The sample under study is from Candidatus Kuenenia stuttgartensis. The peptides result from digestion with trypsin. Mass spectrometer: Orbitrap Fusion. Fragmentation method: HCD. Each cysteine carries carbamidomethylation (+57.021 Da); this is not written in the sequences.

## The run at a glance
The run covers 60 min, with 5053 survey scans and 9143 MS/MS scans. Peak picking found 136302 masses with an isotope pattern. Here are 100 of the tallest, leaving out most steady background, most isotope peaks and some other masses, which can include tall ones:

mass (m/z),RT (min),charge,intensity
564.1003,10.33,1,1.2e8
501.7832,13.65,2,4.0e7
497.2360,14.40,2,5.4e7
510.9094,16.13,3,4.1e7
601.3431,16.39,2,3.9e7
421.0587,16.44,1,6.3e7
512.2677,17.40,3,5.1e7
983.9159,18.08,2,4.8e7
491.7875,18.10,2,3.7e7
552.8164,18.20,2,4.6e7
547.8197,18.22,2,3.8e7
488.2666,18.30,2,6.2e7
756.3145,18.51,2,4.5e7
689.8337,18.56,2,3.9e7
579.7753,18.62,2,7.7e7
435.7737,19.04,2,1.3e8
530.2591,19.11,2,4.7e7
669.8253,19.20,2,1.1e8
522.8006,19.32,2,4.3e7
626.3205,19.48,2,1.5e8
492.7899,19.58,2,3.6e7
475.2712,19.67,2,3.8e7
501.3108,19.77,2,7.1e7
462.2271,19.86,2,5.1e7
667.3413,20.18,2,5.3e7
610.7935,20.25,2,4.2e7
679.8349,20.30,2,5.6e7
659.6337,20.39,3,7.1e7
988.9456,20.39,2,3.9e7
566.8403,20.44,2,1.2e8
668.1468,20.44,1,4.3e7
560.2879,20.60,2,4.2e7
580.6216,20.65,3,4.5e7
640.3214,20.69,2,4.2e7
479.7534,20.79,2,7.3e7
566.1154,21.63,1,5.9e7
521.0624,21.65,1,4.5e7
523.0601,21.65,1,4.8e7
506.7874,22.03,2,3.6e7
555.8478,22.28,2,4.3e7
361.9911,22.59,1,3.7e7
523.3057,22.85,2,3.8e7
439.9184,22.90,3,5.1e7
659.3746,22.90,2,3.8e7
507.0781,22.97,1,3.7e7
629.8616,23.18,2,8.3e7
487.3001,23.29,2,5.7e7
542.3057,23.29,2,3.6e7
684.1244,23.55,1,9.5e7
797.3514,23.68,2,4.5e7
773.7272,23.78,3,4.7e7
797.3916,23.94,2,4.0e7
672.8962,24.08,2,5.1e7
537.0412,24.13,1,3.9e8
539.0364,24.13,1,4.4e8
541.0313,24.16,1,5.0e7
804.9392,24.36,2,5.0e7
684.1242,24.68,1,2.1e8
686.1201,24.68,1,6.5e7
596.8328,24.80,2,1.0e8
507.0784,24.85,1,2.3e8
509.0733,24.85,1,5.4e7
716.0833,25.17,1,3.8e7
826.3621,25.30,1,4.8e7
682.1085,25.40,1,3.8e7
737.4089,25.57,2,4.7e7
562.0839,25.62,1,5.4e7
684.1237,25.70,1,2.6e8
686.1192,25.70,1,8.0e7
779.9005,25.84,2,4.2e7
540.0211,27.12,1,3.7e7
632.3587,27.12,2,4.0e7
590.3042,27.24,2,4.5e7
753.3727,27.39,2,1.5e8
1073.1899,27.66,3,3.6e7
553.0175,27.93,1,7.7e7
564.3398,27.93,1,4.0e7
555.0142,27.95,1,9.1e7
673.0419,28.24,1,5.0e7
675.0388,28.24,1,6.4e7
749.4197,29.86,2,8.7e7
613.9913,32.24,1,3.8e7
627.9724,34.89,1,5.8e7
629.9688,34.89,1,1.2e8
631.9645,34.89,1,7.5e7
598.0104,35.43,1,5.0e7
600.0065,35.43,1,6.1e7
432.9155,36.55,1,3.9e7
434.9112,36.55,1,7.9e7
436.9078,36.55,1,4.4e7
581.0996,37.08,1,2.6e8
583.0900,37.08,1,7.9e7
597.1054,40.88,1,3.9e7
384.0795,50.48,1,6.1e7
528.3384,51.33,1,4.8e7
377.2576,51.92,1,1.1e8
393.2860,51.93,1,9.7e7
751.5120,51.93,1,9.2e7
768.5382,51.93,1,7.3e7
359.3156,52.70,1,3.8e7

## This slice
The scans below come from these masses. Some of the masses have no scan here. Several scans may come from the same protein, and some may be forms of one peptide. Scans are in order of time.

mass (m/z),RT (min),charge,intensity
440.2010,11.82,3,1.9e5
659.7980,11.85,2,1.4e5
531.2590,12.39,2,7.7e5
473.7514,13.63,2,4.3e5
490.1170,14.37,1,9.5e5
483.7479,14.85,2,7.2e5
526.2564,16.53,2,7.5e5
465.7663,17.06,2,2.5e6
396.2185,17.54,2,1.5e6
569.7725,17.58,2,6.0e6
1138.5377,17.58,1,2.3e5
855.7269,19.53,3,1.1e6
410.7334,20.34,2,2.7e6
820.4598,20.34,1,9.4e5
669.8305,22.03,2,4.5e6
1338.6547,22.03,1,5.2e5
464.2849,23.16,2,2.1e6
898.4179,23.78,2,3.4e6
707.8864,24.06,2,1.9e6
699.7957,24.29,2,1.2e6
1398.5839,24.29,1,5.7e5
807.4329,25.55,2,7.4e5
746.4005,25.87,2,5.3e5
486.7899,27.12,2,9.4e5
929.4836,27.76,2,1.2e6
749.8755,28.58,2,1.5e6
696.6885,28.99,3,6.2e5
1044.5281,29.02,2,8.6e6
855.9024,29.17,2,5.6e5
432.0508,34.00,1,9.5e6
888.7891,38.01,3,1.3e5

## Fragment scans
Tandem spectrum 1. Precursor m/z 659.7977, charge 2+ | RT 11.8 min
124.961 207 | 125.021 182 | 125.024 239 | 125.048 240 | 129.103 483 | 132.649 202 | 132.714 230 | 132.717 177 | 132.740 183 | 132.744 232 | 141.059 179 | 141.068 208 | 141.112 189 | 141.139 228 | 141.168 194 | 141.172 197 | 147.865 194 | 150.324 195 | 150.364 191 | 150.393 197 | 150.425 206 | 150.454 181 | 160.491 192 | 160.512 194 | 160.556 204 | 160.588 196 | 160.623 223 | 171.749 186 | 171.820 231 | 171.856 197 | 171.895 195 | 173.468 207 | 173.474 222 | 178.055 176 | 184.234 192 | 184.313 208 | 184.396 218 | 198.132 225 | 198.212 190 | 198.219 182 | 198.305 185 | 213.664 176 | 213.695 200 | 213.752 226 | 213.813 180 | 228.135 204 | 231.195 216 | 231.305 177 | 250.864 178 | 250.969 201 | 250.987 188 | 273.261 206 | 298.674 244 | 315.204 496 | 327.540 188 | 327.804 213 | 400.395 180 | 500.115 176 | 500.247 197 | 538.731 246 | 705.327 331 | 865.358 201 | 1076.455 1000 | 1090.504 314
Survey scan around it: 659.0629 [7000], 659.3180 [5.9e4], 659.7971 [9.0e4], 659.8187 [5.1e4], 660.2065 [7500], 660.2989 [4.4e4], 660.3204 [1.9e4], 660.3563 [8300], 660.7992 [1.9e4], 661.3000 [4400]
Assigned peaks: [(705.327, "y6"), (865.358, "y7 +C"), (1076.455, "y9 +PN"), (538.731, "y9++"), (129.103, "y1-H2O")]
Candidate: KNPNCPVCSDK (0.90)

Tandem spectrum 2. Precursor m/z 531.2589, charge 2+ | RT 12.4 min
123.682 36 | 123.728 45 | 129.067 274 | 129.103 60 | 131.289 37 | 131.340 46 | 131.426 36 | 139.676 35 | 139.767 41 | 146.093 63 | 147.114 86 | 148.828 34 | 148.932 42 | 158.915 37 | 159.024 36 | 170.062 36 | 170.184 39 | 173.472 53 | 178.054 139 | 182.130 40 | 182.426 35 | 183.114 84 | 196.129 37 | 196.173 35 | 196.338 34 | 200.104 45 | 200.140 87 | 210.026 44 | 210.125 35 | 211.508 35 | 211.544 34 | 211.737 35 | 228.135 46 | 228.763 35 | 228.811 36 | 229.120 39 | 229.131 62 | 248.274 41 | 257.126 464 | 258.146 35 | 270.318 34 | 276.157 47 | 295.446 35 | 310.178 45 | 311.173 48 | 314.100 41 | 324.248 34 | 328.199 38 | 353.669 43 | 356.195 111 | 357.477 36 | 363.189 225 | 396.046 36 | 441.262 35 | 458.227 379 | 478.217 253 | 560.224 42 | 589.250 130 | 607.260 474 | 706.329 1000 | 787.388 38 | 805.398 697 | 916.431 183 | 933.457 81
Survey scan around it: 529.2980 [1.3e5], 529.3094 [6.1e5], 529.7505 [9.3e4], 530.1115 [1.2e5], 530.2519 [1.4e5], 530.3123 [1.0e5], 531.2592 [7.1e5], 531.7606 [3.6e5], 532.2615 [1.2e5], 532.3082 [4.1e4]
Assigned peaks: [(147.114, "y1 +K"), (276.157, "y2 +E"), (363.189, "y3 +S"), (478.217, "y4 +D"), (607.260, "y5 +E"), (706.329, "y6 +V"), (353.669, "y6++"), (805.398, "y7 +V"), (933.457, "y8 +Q"), (129.067, "b2 +GA"), (257.126, "b3 +Q"), (356.195, "b4 +V"), (129.103, "y1-H2O"), (258.146, "y2-H2O"), (589.250, "y5-H2O"), (787.388, "y7-H2O"), (916.431, "y8-NH3"), (458.227, "y8-H2O++"), (229.131, "a3"), (328.199, "a4"), (200.104, "int(AQ)"), (200.140, "int(QV-CO)"), (228.135, "int(QV)"), (229.120, "int(VE)")]
Candidate: GAQVVEDSEK (0.99)

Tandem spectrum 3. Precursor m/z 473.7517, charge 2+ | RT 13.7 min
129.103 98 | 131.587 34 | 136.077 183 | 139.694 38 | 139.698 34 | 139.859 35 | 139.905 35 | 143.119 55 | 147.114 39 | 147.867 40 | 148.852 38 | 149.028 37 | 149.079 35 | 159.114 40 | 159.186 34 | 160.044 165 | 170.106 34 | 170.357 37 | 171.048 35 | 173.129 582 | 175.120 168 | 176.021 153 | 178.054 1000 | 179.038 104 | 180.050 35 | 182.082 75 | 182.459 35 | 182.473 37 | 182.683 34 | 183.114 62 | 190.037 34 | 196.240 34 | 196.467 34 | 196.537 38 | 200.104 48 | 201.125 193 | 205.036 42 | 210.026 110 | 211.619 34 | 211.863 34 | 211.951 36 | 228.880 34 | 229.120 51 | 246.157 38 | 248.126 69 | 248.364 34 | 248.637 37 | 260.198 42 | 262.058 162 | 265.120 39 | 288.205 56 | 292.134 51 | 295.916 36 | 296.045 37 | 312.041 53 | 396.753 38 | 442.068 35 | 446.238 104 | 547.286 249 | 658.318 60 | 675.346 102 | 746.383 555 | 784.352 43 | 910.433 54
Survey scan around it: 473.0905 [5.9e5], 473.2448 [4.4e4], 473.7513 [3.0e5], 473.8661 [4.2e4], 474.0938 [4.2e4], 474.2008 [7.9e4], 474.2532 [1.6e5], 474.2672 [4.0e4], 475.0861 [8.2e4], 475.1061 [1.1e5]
Assigned peaks: [(175.120, "y1 +R"), (446.238, "y4 +GVD"), (547.286, "y5 +T"), (675.346, "y6 +Q"), (746.383, "y7 +A"), (201.125, "b2 +SI"), (658.318, "y6-NH3"), (183.114, "b2-H2O"), (173.129, "a2")]
Candidate: SIAQTGVDR (0.90)

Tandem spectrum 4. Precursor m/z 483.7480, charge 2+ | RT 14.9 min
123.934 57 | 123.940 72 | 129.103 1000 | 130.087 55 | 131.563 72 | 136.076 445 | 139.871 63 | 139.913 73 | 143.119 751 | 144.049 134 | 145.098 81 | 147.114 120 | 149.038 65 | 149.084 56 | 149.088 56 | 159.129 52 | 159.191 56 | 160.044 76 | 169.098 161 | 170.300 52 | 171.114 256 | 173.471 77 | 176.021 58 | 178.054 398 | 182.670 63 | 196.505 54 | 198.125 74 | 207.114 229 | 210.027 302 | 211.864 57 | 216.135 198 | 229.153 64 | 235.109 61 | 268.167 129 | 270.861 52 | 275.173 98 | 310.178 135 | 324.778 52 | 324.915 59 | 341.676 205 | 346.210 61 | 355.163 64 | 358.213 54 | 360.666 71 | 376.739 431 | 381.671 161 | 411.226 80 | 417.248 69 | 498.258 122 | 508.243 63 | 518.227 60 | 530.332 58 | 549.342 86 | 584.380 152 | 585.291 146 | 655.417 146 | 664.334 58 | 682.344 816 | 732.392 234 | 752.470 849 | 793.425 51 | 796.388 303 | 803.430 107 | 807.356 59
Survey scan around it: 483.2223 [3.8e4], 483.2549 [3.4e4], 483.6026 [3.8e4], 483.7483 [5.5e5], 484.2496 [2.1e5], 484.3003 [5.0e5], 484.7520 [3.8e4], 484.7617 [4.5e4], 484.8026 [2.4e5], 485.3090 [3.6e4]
Assigned peaks: [(147.114, "y1 +K"), (310.178, "y2 +Y"), (411.226, "y3 +T"), (498.258, "y4 +S"), (585.291, "y5 +S"), (682.344, "y6 +P"), (341.676, "y6++"), (796.388, "y7 +N"), (171.114, "b2 +GL"), (129.103, "y1-H2O"), (130.087, "y1-NH3"), (664.334, "y6-H2O"), (143.119, "a2"), (136.076, "imm(Y)")]
Candidate: GLNPSSTYK (0.99)

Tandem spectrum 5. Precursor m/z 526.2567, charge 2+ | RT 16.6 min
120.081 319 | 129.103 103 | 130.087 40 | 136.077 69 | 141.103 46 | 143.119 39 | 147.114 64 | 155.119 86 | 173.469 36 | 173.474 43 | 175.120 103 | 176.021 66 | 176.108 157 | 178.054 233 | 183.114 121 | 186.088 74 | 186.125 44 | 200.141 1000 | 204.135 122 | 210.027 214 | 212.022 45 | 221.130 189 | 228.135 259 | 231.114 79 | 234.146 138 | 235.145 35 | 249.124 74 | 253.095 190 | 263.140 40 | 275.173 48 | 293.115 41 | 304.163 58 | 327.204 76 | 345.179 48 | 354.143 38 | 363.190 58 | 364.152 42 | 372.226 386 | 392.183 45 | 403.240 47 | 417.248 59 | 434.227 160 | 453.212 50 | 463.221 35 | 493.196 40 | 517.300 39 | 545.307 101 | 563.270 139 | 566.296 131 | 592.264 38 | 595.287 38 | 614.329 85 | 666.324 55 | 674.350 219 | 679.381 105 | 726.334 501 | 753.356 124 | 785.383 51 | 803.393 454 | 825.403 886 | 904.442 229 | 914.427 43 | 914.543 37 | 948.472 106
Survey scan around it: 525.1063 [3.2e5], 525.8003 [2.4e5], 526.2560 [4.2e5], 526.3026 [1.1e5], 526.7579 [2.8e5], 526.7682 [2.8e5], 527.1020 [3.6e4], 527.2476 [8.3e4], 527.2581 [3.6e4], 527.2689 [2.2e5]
Assigned peaks: [(175.120, "y1 +R"), (304.163, "y2 +E"), (417.248, "y3 +I"), (545.307, "y4 +Q"), (674.350, "y5 +E"), (803.393, "y6 +E"), (904.442, "y7 +T"), (249.124, "b2 +FT"), (785.383, "y6-H2O"), (231.114, "b2-H2O"), (221.130, "a2"), (120.081, "imm(F)")]
Candidate: FTEEQIER (0.99)

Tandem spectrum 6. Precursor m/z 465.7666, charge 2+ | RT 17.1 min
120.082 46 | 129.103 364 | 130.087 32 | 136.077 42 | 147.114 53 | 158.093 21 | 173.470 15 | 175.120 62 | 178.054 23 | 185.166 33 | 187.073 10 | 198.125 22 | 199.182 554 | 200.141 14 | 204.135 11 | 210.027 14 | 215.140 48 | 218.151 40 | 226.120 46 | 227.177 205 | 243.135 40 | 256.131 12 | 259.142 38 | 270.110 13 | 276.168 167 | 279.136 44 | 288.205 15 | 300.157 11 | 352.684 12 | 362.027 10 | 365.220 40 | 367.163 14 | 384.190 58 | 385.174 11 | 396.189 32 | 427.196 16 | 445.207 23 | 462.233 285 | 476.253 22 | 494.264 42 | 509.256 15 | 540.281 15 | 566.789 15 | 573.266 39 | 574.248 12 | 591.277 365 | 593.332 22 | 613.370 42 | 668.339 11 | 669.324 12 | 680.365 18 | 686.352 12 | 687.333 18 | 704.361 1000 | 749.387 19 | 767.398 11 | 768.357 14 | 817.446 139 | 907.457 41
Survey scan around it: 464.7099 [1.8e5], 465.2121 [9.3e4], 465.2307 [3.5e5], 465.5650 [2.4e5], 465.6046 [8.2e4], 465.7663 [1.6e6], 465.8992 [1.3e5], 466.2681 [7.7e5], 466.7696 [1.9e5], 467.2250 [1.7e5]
Assigned peaks: [(175.120, "y1 +R"), (276.168, "y2 +T"), (462.233, "y4 +GE"), (591.277, "y5 +E"), (704.361, "y6 +I"), (352.684, "y6++"), (817.446, "y7 +I"), (227.177, "b2 +II"), (158.093, "y1-NH3"), (259.142, "y2-NH3"), (445.207, "y4-NH3"), (573.266, "y5-H2O"), (574.248, "y5-NH3"), (686.352, "y6-H2O"), (687.333, "y6-NH3"), (199.182, "a2"), (187.073, "int(EG)"), (215.140, "int(IE-CO)"), (243.135, "int(IE)"), (300.157, "int(IEG)")]
Candidate: IIIEGETR (0.99)

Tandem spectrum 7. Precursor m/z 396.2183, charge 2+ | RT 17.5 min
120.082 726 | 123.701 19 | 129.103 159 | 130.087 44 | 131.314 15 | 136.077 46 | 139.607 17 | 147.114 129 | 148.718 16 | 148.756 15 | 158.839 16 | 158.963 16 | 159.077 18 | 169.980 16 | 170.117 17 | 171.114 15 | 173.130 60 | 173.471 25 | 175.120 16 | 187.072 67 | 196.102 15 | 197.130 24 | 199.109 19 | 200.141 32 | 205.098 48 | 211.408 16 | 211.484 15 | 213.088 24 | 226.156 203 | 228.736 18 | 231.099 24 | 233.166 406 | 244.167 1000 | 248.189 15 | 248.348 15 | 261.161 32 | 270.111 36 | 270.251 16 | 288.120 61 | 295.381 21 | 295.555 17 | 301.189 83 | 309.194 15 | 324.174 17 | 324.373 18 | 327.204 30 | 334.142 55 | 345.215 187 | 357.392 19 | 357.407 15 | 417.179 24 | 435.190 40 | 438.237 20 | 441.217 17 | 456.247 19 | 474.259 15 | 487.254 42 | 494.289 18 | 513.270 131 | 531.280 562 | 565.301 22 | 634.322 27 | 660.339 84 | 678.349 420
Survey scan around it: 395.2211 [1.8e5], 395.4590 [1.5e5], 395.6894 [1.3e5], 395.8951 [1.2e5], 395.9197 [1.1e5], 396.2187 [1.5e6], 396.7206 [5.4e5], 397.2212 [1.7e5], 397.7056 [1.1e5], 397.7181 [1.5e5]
Assigned peaks: no assignments
Candidate: no peptide assigned

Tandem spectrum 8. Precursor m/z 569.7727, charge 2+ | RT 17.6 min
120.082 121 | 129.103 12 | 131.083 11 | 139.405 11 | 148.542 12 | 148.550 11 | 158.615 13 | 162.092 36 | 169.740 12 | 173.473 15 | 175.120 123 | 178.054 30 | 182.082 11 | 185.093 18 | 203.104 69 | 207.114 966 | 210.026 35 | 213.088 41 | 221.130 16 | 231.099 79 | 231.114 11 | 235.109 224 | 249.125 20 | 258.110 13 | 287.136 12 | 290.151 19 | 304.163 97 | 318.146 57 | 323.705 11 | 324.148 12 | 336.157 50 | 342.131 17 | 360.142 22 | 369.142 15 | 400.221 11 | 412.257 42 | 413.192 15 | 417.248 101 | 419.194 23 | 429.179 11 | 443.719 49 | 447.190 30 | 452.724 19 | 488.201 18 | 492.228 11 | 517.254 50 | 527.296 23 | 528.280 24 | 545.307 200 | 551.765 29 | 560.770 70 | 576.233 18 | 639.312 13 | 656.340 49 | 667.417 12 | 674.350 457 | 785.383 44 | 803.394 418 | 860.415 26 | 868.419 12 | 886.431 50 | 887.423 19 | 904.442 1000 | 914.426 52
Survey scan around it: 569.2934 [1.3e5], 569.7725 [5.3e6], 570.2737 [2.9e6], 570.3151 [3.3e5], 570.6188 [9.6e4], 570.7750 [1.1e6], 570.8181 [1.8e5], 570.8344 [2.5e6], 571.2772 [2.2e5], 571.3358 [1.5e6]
Compared with scan 5, the neutral mass is about 87.03 Da heavier. Shared peaks include that scan's y1, y2, y3, y4, y5, y6 and y7. Shifted by that mass: that scan's b2 to 336.157 (b3 here).
Assigned peaks: [(175.120, "y1 +R"), (304.163, "y2 +E"), (417.248, "y3 +I"), (545.307, "y4 +Q"), (674.350, "y5 +E"), (803.394, "y6 +E"), (904.442, "y7 +T"), (452.724, "y7++"), (235.109, "b2 +SF"), (336.157, "b3 +T"), (287.136, "y2-NH3"), (400.221, "y3-NH3"), (527.296, "y4-H2O"), (528.280, "y4-NH3"), (656.340, "y5-H2O"), (785.383, "y6-H2O"), (886.431, "y7-H2O"), (887.423, "y7-NH3"), (443.719, "y7-H2O++"), (517.254, "y8-H2O++"), (318.146, "b3-H2O"), (447.190, "b4-H2O"), (576.233, "b5-H2O"), (207.114, "a2"), (560.770, "p-H2O++"), (203.104, "int(TE-CO)"), (213.088, "int(TE-H2O)"), (221.130, "int(FT-CO)"), (231.099, "int(TE)"), (231.114, "int(FT-H2O)"), (249.125, "int(FT)"), (258.110, "int(EQ)"), (342.131, "int(TEE-H2O)"), (360.142, "int(TEE)"), (488.201, "int(TEEQ)"), (120.082, "imm(F)")]
Candidate: SFTEEQIER (0.99)

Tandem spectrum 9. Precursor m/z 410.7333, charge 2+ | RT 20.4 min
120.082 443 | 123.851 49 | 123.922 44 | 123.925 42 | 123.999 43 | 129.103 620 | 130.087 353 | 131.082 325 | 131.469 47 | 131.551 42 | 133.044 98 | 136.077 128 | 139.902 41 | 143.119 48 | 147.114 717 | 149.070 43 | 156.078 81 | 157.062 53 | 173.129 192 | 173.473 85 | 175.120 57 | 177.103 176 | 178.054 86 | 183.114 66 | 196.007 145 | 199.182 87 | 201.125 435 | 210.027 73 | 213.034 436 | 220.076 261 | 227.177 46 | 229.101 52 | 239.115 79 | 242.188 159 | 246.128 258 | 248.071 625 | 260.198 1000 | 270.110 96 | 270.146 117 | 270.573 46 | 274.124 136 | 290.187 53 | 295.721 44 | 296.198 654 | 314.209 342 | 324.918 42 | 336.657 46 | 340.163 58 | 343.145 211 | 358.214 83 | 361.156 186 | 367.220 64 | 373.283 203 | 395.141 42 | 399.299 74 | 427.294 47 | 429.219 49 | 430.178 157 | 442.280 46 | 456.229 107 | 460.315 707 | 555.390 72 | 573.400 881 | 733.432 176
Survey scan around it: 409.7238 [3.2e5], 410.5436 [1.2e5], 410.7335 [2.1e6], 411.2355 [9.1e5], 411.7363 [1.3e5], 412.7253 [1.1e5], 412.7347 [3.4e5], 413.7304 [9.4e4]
Assigned peaks: [(147.114, "y1 +K"), (260.198, "y2 +L"), (373.283, "y3 +I"), (460.315, "y4 +S"), (573.400, "y5 +L"), (733.432, "y6 +C"), (367.220, "y6++"), (248.071, "b2 +SC"), (361.156, "b3 +L"), (129.103, "y1-H2O"), (130.087, "y1-NH3"), (242.188, "y2-H2O"), (555.390, "y5-H2O"), (358.214, "y6-H2O++"), (343.145, "b3-H2O"), (430.178, "b4-H2O"), (220.076, "a2"), (173.129, "int(LS-CO)"), (183.114, "int(LS-H2O)"), (199.182, "int(IL-CO)"), (201.125, "int(LS)"), (227.177, "int(IL)"), (246.128, "int(CL-CO)"), (274.124, "int(CL)"), (296.198, "int(LSI-H2O)"), (314.209, "int(LSI)"), (427.294, "int(LSIL)"), (133.044, "imm(C(cam))")]
Candidate: SCLSILK (0.99)

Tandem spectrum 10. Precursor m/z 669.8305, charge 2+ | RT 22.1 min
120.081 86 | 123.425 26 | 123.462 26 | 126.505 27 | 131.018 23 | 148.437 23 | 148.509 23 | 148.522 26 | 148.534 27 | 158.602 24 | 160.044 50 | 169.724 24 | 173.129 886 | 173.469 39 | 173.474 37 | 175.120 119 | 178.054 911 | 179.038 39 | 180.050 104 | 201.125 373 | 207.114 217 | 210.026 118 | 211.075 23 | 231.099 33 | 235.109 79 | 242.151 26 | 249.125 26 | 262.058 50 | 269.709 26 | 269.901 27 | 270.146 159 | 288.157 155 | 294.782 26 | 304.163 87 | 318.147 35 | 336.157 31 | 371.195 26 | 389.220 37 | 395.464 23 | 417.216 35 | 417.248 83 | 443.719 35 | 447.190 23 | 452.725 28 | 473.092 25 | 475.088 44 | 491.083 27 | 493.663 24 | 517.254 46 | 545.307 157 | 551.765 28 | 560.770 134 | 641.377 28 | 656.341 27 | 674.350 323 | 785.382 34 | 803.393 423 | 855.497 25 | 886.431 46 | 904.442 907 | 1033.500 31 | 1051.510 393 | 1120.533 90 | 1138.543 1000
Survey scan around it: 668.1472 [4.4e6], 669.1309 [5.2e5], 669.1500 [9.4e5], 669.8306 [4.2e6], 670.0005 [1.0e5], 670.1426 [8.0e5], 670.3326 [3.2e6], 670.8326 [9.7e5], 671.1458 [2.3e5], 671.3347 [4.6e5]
Compared with scan 8, the neutral mass is about 200.12 Da heavier. The peaks in common include that scan's y1, y2, y3, y4, y5, y6, y7 and y7++.
Assigned peaks: [(175.120, "y1 +R"), (304.163, "y2 +E"), (417.248, "y3 +I"), (545.307, "y4 +Q"), (674.350, "y5 +E"), (803.393, "y6 +E"), (904.442, "y7 +T"), (452.725, "y7++"), (1051.510, "y8 +F"), (1138.543, "y9 +S"), (201.125, "b2 +SL"), (288.157, "b3 +S"), (656.341, "y5-H2O"), (785.382, "y6-H2O"), (886.431, "y7-H2O"), (443.719, "y7-H2O++"), (1033.500, "y8-H2O"), (517.254, "y8-H2O++"), (1120.533, "y9-H2O"), (560.770, "y9-H2O++"), (270.146, "b3-H2O"), (417.216, "b4-H2O"), (173.129, "a2"), (207.114, "int(SF-CO)"), (231.099, "int(TE)"), (235.109, "int(SF)"), (242.151, "int(QI)"), (249.125, "int(FT)"), (318.147, "int(SFT-H2O)"), (336.157, "int(SFT)"), (371.195, "int(EQI)"), (120.081, "imm(F)")]
Candidate: SLSFTEEQIER (0.99)

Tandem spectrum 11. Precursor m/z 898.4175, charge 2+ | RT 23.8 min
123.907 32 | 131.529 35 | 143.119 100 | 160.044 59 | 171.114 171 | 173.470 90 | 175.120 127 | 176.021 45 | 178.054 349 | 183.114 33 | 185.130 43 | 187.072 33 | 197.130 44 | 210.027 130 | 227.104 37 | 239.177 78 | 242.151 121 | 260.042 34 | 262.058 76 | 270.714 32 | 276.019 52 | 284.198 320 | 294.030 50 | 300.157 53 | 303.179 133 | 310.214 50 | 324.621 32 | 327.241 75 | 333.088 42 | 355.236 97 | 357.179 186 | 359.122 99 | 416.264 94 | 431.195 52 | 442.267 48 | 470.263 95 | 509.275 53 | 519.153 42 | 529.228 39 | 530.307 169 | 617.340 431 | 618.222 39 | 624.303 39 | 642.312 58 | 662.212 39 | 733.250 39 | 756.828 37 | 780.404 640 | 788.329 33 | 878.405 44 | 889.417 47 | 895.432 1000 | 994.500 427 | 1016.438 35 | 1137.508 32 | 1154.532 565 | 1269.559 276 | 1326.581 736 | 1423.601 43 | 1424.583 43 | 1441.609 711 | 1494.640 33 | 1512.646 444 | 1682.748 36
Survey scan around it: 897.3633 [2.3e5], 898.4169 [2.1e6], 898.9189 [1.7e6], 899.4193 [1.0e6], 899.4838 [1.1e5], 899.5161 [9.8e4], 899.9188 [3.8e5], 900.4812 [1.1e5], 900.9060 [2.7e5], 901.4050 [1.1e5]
Assigned peaks: [(175.120, "y1 +R"), (303.179, "y2 +Q"), (416.264, "y3 +L"), (530.307, "y4 +N"), (617.340, "y5 +S"), (780.404, "y6 +Y"), (895.432, "y7 +D"), (994.500, "y8 +V"), (1154.532, "y9 +C"), (1269.559, "y10 +D"), (1326.581, "y11 +G"), (1441.609, "y12 +D"), (1512.646, "y13 +A"), (756.828, "y13++"), (1682.748, "y15 +GI"), (171.114, "b2 +IG"), (284.198, "b3 +I"), (355.236, "b4 +A"), (470.263, "b5 +D"), (642.312, "b7 +GD"), (1016.438, "b10 +CVD"), (878.405, "y7-NH3"), (1137.508, "y9-NH3"), (1423.601, "y12-H2O"), (1424.583, "y12-NH3"), (1494.640, "y13-H2O"), (509.275, "b6-H2O"), (624.303, "b7-H2O"), (143.119, "a2"), (327.241, "a4"), (442.267, "a5"), (889.417, "p-H2O++"), (185.130, "int(IA)"), (187.072, "int(AD)"), (242.151, "int(LQ)"), (300.157, "int(IAD)"), (333.088, "int(GDC)"), (357.179, "int(GIAD)"), (359.122, "int(ADGD)")]
Candidate: IGIADGDCVDYSNLQR (0.99)

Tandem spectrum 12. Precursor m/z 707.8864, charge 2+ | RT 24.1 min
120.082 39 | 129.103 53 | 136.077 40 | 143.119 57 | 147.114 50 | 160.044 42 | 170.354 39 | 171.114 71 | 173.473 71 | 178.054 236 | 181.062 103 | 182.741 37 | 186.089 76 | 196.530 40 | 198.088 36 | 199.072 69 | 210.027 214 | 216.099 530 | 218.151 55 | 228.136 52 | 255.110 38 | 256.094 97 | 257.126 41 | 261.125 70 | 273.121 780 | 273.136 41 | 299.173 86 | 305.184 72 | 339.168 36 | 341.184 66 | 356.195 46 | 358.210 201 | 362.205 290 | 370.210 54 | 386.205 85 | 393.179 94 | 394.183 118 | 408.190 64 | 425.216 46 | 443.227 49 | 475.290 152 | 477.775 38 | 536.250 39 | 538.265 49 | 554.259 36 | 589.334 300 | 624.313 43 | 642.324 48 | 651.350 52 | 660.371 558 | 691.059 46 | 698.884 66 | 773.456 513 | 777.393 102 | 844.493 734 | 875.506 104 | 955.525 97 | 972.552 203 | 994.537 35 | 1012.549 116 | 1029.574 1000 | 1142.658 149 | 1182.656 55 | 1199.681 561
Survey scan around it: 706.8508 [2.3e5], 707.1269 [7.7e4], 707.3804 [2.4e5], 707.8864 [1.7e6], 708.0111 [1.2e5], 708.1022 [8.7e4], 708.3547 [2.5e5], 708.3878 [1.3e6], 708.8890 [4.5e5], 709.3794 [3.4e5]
Assigned peaks: [(147.114, "y1 +K"), (218.151, "y2 +A"), (305.184, "y3 +S"), (362.205, "y4 +G"), (475.290, "y5 +I"), (589.334, "y6 +N"), (660.371, "y7 +A"), (773.456, "y8 +L"), (844.493, "y9 +A"), (972.552, "y10 +Q"), (1029.574, "y11 +G"), (1142.658, "y12 +L"), (1199.681, "y13 +G"), (216.099, "b2 +SQ"), (273.121, "b3 +G"), (386.205, "b4 +L"), (443.227, "b5 +G"), (642.324, "b7 +QA"), (129.103, "y1-H2O"), (955.525, "y10-NH3"), (477.775, "y10-H2O++"), (1012.549, "y11-NH3"), (1182.656, "y13-NH3"), (198.088, "b2-H2O"), (199.072, "b2-NH3"), (255.110, "b3-H2O"), (256.094, "b3-NH3"), (425.216, "b5-H2O"), (554.259, "b6-NH3"), (624.313, "b7-H2O"), (358.210, "a4"), (698.884, "p-H2O++"), (143.119, "int(GL-CO)"), (171.114, "int(GL)"), (186.089, "int(QG)"), (228.136, "int(NI)"), (257.126, "int(GQA)"), (299.173, "int(QGL)"), (356.195, "int(QGLG)"), (370.210, "int(LGQA)")]
Candidate: SQGLGQALANIGSAK (0.99)

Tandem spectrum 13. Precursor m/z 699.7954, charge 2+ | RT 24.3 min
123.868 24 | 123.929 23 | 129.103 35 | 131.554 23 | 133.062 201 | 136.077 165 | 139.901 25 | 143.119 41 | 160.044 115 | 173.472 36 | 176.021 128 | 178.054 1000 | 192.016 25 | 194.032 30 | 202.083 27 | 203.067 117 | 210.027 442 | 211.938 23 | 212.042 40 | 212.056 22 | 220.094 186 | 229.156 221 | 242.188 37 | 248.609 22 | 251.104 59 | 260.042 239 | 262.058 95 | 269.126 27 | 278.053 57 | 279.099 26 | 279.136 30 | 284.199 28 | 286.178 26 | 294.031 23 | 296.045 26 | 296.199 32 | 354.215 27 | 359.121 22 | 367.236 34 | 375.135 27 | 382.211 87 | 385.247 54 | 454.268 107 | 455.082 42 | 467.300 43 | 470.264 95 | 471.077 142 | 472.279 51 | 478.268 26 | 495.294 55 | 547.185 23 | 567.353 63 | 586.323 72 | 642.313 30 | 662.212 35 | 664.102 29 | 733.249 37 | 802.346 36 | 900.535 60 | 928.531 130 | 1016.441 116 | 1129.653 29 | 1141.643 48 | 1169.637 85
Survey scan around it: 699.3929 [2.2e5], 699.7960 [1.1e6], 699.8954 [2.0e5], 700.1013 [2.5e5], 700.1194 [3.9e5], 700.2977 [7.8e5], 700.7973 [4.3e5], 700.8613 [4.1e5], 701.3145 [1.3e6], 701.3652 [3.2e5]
Compared with scan 11, the neutral mass is about 397.24 Da lighter. The peaks in common include that scan's b3, b5, b7 and b10. Moved by the same mass: scan 11's y4 to 133.062 (y1 here), y5 to 220.094 (y2 here).
Assigned peaks: [(133.062, "y1 +N"), (220.094, "y2 +S"), (284.199, "b3 +IGI"), (470.264, "b5 +AD"), (642.313, "b7 +GD"), (802.346, "b8 +C"), (1016.441, "b10 +VD"), (202.083, "y2-H2O"), (203.067, "y2-NH3"), (143.119, "a2"), (136.077, "imm(Y)")]
Candidate: IGIADGDCVDYSN (0.99)

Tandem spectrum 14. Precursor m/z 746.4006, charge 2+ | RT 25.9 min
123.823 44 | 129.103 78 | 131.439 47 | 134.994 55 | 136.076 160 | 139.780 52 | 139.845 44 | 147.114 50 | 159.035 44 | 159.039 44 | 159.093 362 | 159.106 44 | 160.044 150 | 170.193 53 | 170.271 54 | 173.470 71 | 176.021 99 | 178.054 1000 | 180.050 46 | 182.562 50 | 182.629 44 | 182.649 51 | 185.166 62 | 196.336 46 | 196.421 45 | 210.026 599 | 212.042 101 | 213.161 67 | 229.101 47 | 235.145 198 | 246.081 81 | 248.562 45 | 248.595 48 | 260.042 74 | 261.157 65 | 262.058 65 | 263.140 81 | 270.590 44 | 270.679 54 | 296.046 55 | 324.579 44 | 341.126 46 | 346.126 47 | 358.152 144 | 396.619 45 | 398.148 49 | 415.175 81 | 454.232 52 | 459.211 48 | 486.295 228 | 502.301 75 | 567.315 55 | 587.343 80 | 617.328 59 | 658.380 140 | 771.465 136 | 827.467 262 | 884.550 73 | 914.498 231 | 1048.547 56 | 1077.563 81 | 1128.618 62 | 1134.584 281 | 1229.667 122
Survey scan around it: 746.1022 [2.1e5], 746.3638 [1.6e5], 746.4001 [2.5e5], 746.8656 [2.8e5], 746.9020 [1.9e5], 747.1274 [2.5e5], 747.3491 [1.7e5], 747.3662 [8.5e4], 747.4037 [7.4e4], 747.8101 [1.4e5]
Assigned peaks: [(147.114, "y1 +K"), (486.295, "y4 +PLE"), (587.343, "y5 +T"), (658.380, "y6 +A"), (771.465, "y7 +I"), (884.550, "y8 +L"), (1128.618, "y10 +DE"), (1229.667, "y11 +T"), (263.140, "b2 +VY"), (129.103, "y1-H2O"), (235.145, "a2"), (136.076, "imm(Y)")]
Candidate: VYTDELIATPLEK (0.99)

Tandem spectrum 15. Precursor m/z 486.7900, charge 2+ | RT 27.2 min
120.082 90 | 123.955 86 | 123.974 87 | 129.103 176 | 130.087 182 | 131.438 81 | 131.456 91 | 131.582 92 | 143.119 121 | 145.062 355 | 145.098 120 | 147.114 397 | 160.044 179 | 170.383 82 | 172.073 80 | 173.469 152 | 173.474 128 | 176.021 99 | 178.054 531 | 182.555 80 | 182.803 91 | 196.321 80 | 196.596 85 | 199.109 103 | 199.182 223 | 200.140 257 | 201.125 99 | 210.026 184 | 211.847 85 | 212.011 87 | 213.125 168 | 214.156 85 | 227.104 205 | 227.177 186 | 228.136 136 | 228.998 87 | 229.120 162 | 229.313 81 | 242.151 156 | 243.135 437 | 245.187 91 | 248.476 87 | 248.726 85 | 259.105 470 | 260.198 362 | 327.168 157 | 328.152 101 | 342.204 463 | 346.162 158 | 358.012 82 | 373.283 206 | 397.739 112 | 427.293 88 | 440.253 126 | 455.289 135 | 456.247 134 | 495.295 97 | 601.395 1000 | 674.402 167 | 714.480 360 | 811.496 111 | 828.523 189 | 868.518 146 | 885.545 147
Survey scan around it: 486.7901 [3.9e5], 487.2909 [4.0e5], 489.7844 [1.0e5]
Assigned peaks: [(147.114, "y1 +K"), (260.198, "y2 +I"), (373.283, "y3 +I"), (601.395, "y5 +LD"), (714.480, "y6 +I"), (828.523, "y7 +N"), (885.545, "y8 +G"), (145.062, "b2 +SG"), (259.105, "b3 +N"), (129.103, "y1-H2O"), (130.087, "y1-NH3"), (811.496, "y7-NH3"), (868.518, "y8-NH3"), (342.204, "int(ILD)"), (455.289, "int(ILDI)"), (456.247, "int(NILD)")]
Candidate: SGNILDIIK (0.99)

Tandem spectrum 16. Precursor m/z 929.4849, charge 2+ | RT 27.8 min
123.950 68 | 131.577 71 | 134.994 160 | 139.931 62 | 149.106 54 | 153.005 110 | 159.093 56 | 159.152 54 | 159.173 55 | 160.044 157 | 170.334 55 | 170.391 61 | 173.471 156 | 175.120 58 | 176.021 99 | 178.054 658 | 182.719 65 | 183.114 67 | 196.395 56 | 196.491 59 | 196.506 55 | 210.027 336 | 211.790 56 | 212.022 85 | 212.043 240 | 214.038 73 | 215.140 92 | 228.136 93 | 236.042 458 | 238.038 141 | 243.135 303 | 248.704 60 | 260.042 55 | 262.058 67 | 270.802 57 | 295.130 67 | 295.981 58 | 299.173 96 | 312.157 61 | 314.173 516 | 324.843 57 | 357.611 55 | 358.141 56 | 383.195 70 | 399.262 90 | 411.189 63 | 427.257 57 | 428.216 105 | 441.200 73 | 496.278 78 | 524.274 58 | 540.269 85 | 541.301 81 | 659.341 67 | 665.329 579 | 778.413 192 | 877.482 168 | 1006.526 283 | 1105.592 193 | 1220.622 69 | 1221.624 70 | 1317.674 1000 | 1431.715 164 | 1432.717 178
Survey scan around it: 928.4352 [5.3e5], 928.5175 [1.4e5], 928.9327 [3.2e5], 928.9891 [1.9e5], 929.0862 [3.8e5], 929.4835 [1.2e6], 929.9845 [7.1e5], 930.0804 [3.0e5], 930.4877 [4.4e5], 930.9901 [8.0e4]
Assigned peaks: [(175.120, "y1 +R"), (665.329, "y5"), (778.413, "y6 +I"), (877.482, "y7 +V"), (1006.526, "y8 +E"), (1105.592, "y9 +V"), (1220.622, "y10 +D"), (1317.674, "y11 +P"), (659.341, "y11++"), (1431.715, "y12 +N"), (243.135, "b2 +LE"), (314.173, "b3 +A"), (427.257, "b4 +L"), (541.301, "b5 +N"), (524.274, "b5-NH3"), (215.140, "a2"), (399.262, "a4"), (228.136, "int(LN)"), (299.173, "int(ALN)"), (312.157, "int(PDV)"), (428.216, "int(EALN)"), (441.200, "int(PDVE)"), (540.269, "int(PDVEV)"), (1221.624, "y10 isotope"), (1432.717, "y12 isotope")]
Candidate: LEALNPDVEVIPYTER (0.99)

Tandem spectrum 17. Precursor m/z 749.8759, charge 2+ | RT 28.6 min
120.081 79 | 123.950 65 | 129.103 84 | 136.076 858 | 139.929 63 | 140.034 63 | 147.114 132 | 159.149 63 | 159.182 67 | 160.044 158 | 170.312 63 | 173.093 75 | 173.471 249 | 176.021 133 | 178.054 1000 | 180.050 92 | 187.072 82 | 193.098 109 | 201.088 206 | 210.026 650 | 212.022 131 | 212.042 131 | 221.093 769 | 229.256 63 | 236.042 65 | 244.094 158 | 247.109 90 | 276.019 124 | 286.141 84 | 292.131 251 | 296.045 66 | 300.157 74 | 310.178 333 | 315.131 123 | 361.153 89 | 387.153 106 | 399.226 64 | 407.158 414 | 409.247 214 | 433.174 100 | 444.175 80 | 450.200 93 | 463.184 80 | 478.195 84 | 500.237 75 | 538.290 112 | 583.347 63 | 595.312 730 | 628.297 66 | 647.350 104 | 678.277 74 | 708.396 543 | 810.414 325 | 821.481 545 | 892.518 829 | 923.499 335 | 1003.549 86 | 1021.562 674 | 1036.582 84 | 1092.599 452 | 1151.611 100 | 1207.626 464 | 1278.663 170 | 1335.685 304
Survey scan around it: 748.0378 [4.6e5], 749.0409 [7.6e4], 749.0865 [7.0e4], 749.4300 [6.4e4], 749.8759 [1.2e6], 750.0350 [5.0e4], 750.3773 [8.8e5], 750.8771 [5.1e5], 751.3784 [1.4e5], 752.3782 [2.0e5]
Assigned peaks: [(147.114, "y1 +K"), (310.178, "y2 +Y"), (409.247, "y3 +V"), (538.290, "y4 +E"), (595.312, "y5 +G"), (708.396, "y6 +L"), (821.481, "y7 +L"), (892.518, "y8 +A"), (1021.562, "y9 +E"), (1092.599, "y10 +A"), (1207.626, "y11 +D"), (1278.663, "y12 +A"), (1335.685, "y13 +G"), (221.093, "b2 +YG"), (292.131, "b3 +A"), (407.158, "b4 +D"), (478.195, "b5 +A"), (678.277, "b7 +EA"), (129.103, "y1-H2O"), (1003.549, "y9-H2O"), (193.098, "a2"), (450.200, "a5"), (173.093, "int(AE-CO)"), (187.072, "int(AD)"), (201.088, "int(AE)"), (244.094, "int(GAD)"), (286.141, "int(GEV)"), (300.157, "int(LGE)"), (315.131, "int(GADA)"), (387.153, "int(ADAE)"), (399.226, "int(LGEV)"), (136.076, "imm(Y)")]
Candidate: YGADAEALLGEVYK (0.99)

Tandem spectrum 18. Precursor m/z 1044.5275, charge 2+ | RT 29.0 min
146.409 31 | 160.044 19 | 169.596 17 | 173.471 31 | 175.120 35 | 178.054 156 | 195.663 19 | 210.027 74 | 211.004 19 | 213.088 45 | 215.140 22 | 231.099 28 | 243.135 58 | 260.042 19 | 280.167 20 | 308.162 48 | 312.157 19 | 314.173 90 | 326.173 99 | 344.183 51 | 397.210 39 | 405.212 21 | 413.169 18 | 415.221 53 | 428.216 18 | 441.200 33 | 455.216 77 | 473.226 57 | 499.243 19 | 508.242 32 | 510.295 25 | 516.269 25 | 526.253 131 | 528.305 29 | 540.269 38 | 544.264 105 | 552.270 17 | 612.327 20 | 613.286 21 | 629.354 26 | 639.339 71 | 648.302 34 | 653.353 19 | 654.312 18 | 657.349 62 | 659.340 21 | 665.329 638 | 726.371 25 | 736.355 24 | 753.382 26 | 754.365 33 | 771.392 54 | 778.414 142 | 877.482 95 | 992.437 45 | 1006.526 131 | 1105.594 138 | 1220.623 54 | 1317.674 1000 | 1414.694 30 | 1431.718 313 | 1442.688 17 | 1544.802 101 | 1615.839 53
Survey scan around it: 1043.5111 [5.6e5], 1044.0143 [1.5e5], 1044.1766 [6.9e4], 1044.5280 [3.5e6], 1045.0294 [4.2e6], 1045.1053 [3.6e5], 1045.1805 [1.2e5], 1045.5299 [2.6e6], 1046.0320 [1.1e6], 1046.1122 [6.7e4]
Compared with scan 16, the neutral mass is about 230.09 Da heavier. Shared peaks include scan 16's y6, y7, y8, y9, y10, y11, y11++ and y12. Shifted by that mass: that scan's b2 to 473.226 (b4 here), b3 to 544.264 (b5 here), b4 to 657.349 (b6 here), b5 to 771.392 (b7 here).
Assigned peaks: [(175.120, "y1 +R"), (405.212, "y3 +TE"), (665.329, "y5 +PY"), (778.414, "y6 +I"), (877.482, "y7 +V"), (1006.526, "y8 +E"), (1105.594, "y9 +V"), (1220.623, "y10 +D"), (1317.674, "y11 +P"), (659.340, "y11++"), (1431.718, "y12 +N"), (1544.802, "y13 +L"), (1615.839, "y14 +A"), (231.099, "b2 +ET"), (344.183, "b3 +L"), (473.226, "b4 +E"), (544.264, "b5 +A"), (657.349, "b6 +L"), (771.392, "b7 +N"), (648.302, "y5-NH3"), (1414.694, "y12-NH3"), (213.088, "b2-H2O"), (326.173, "b3-H2O"), (455.216, "b4-H2O"), (526.253, "b5-H2O"), (639.339, "b6-H2O"), (753.382, "b7-H2O"), (754.365, "b7-NH3"), (516.269, "a5"), (629.354, "a6"), (215.140, "int(TL)"), (243.135, "int(LE)"), (312.157, "int(PDV)"), (314.173, "int(LEA)"), (415.221, "int(TLEA)"), (428.216, "int(EALN)"), (441.200, "int(PDVE)"), (540.269, "int(PDVEV)"), (653.353, "int(PDVEVI)")]
Candidate: ETLEALNPDVEVIPYTER (0.99)

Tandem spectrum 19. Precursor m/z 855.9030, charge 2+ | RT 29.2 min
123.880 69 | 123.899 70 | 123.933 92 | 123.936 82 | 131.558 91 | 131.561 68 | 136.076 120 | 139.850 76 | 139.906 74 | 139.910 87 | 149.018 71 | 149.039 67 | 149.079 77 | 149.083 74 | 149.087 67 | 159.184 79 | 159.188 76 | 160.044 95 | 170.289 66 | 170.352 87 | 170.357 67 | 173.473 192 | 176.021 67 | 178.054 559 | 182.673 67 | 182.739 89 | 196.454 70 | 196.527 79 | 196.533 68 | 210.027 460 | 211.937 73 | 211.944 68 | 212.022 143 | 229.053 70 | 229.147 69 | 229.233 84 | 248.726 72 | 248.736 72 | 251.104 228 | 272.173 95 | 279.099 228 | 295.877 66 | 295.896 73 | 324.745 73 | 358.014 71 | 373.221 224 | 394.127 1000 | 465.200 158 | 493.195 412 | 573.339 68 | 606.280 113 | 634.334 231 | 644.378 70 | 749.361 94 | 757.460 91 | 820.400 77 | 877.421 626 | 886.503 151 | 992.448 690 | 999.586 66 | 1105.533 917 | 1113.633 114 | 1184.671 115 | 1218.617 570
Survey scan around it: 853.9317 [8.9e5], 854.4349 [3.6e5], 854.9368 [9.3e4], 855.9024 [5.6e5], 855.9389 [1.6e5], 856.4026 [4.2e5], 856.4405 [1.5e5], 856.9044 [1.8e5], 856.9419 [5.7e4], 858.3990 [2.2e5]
Assigned peaks: [(373.221, "y3 +PTR"), (634.334, "y5 +NF"), (749.361, "y6 +D"), (820.400, "y7 +A"), (877.421, "y8 +G"), (992.448, "y9 +D"), (1105.533, "y10 +L"), (1218.617, "y11 +I"), (279.099, "b2 +DY"), (394.127, "b3 +D"), (493.195, "b4 +V"), (606.280, "b5 +I"), (251.104, "a2"), (465.200, "a4"), (136.076, "imm(Y)")]
Candidate: DYDVILDGADNFPTR (0.99)

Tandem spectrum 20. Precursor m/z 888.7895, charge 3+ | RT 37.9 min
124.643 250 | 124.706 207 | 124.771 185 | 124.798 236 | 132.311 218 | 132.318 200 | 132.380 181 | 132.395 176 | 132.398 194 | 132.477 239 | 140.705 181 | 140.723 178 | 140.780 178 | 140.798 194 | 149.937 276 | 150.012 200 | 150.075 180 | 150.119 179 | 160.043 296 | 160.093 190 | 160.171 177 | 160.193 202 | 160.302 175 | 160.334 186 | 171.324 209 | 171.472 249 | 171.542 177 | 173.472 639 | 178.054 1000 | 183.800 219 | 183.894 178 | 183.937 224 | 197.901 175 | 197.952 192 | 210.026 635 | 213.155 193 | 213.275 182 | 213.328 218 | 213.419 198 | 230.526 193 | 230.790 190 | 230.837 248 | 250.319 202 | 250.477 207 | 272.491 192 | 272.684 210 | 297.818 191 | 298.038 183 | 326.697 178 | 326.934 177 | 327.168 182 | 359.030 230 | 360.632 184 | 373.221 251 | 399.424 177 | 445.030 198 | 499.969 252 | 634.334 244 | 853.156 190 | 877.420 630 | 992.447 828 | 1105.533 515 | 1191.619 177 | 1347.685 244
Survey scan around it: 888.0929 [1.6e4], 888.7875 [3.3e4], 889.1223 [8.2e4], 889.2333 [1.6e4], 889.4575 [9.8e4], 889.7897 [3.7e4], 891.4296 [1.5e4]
Against scan 19, this peptide measures about 953.56 Da heavier. Shared peaks include scan 19's y3, y5, y8, y9 and y10. Shifted by that mass: that scan's b3 to 1347.685 (b12 here).
Assigned peaks: [(373.221, "y3 +PTR"), (634.334, "y5 +NF"), (877.420, "y8 +GAD"), (992.447, "y9 +D"), (1105.533, "y10 +L"), (1347.685, "b12")]
Candidate: SGNILDIIKDYDVILDGADNFPTR (0.90)

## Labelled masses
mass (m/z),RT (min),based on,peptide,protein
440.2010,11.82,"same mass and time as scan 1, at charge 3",KNPNCPVCSDK,moeB
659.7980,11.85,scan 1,KNPNCPVCSDK,moeB
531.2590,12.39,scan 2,GAQVVEDSEK,L-2-amino-thiazoline-4-carboxylic acid hydrolase (A0A6G7GRV4)
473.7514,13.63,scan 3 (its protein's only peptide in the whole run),SIAQTGVDR,nadC (rests on one peptide)
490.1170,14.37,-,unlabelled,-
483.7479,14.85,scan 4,GLNPSSTYK,L-2-amino-thiazoline-4-carboxylic acid hydrolase (A0A6G7GRV4)
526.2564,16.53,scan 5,FTEEQIER,moeB
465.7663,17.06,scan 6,IIIEGETR,L-2-amino-thiazoline-4-carboxylic acid hydrolase (A0A6G7GRV4)
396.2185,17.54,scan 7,unlabelled,-
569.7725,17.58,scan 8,SFTEEQIER,moeB
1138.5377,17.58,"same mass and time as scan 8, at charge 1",SFTEEQIER,moeB
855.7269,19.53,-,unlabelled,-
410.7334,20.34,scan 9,SCLSILK,L-2-amino-thiazoline-4-carboxylic acid hydrolase (A0A6G7GRV4)
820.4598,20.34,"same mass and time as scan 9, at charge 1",SCLSILK,L-2-amino-thiazoline-4-carboxylic acid hydrolase (A0A6G7GRV4)
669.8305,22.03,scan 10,SLSFTEEQIER,moeB
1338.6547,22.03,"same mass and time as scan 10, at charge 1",SLSFTEEQIER,moeB
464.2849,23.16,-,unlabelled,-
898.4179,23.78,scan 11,IGIADGDCVDYSNLQR,moeB
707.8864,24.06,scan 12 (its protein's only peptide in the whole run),SQGLGQALANIGSAK,Flagellin (Q1Q1A7) (rests on one peptide)
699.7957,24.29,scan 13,IGIADGDCVDYSN,moeB
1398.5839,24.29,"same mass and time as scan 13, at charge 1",IGIADGDCVDYSN,moeB
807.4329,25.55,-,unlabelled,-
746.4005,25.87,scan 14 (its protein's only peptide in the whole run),VYTDELIATPLEK,Uncharacterized protein (A0A6G7GXP1) (rests on one peptide)
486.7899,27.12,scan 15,SGNILDIIK,moeB
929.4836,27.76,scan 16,LEALNPDVEVIPYTER,moeB
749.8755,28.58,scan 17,YGADAEALLGEVYK,L-2-amino-thiazoline-4-carboxylic acid hydrolase (A0A6G7GRV4)
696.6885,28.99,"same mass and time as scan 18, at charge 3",ETLEALNPDVEVIPYTER,moeB
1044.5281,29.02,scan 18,ETLEALNPDVEVIPYTER,moeB
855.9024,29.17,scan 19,DYDVILDGADNFPTR,moeB
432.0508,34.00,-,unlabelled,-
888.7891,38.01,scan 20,SGNILDIIKDYDVILDGADNFPTR,moeB

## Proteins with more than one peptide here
- Scans 1, 5, 8, 10, 11, 13, 15, 16, 18, 19 and 20: 11 peptides of Molybdopterin-synthase adenylyltransferase (moeB, Q1PV71, Kuenenia stuttgartiensis). These scans cover residues 2-12, 59-74, 93-110, 113-136 and 242-252 of its 269 residues.
- Scans 2, 4, 6, 9 and 17: 5 peptides of L-2-amino-thiazoline-4-carboxylic acid hydrolase (KsCSTR_27230, A0A6G7GRV4, Kuenenia stuttgartiensis). These scans cover residues 34-47, 74-81, 149-158, 197-205 and 216-222 of its 225 residues.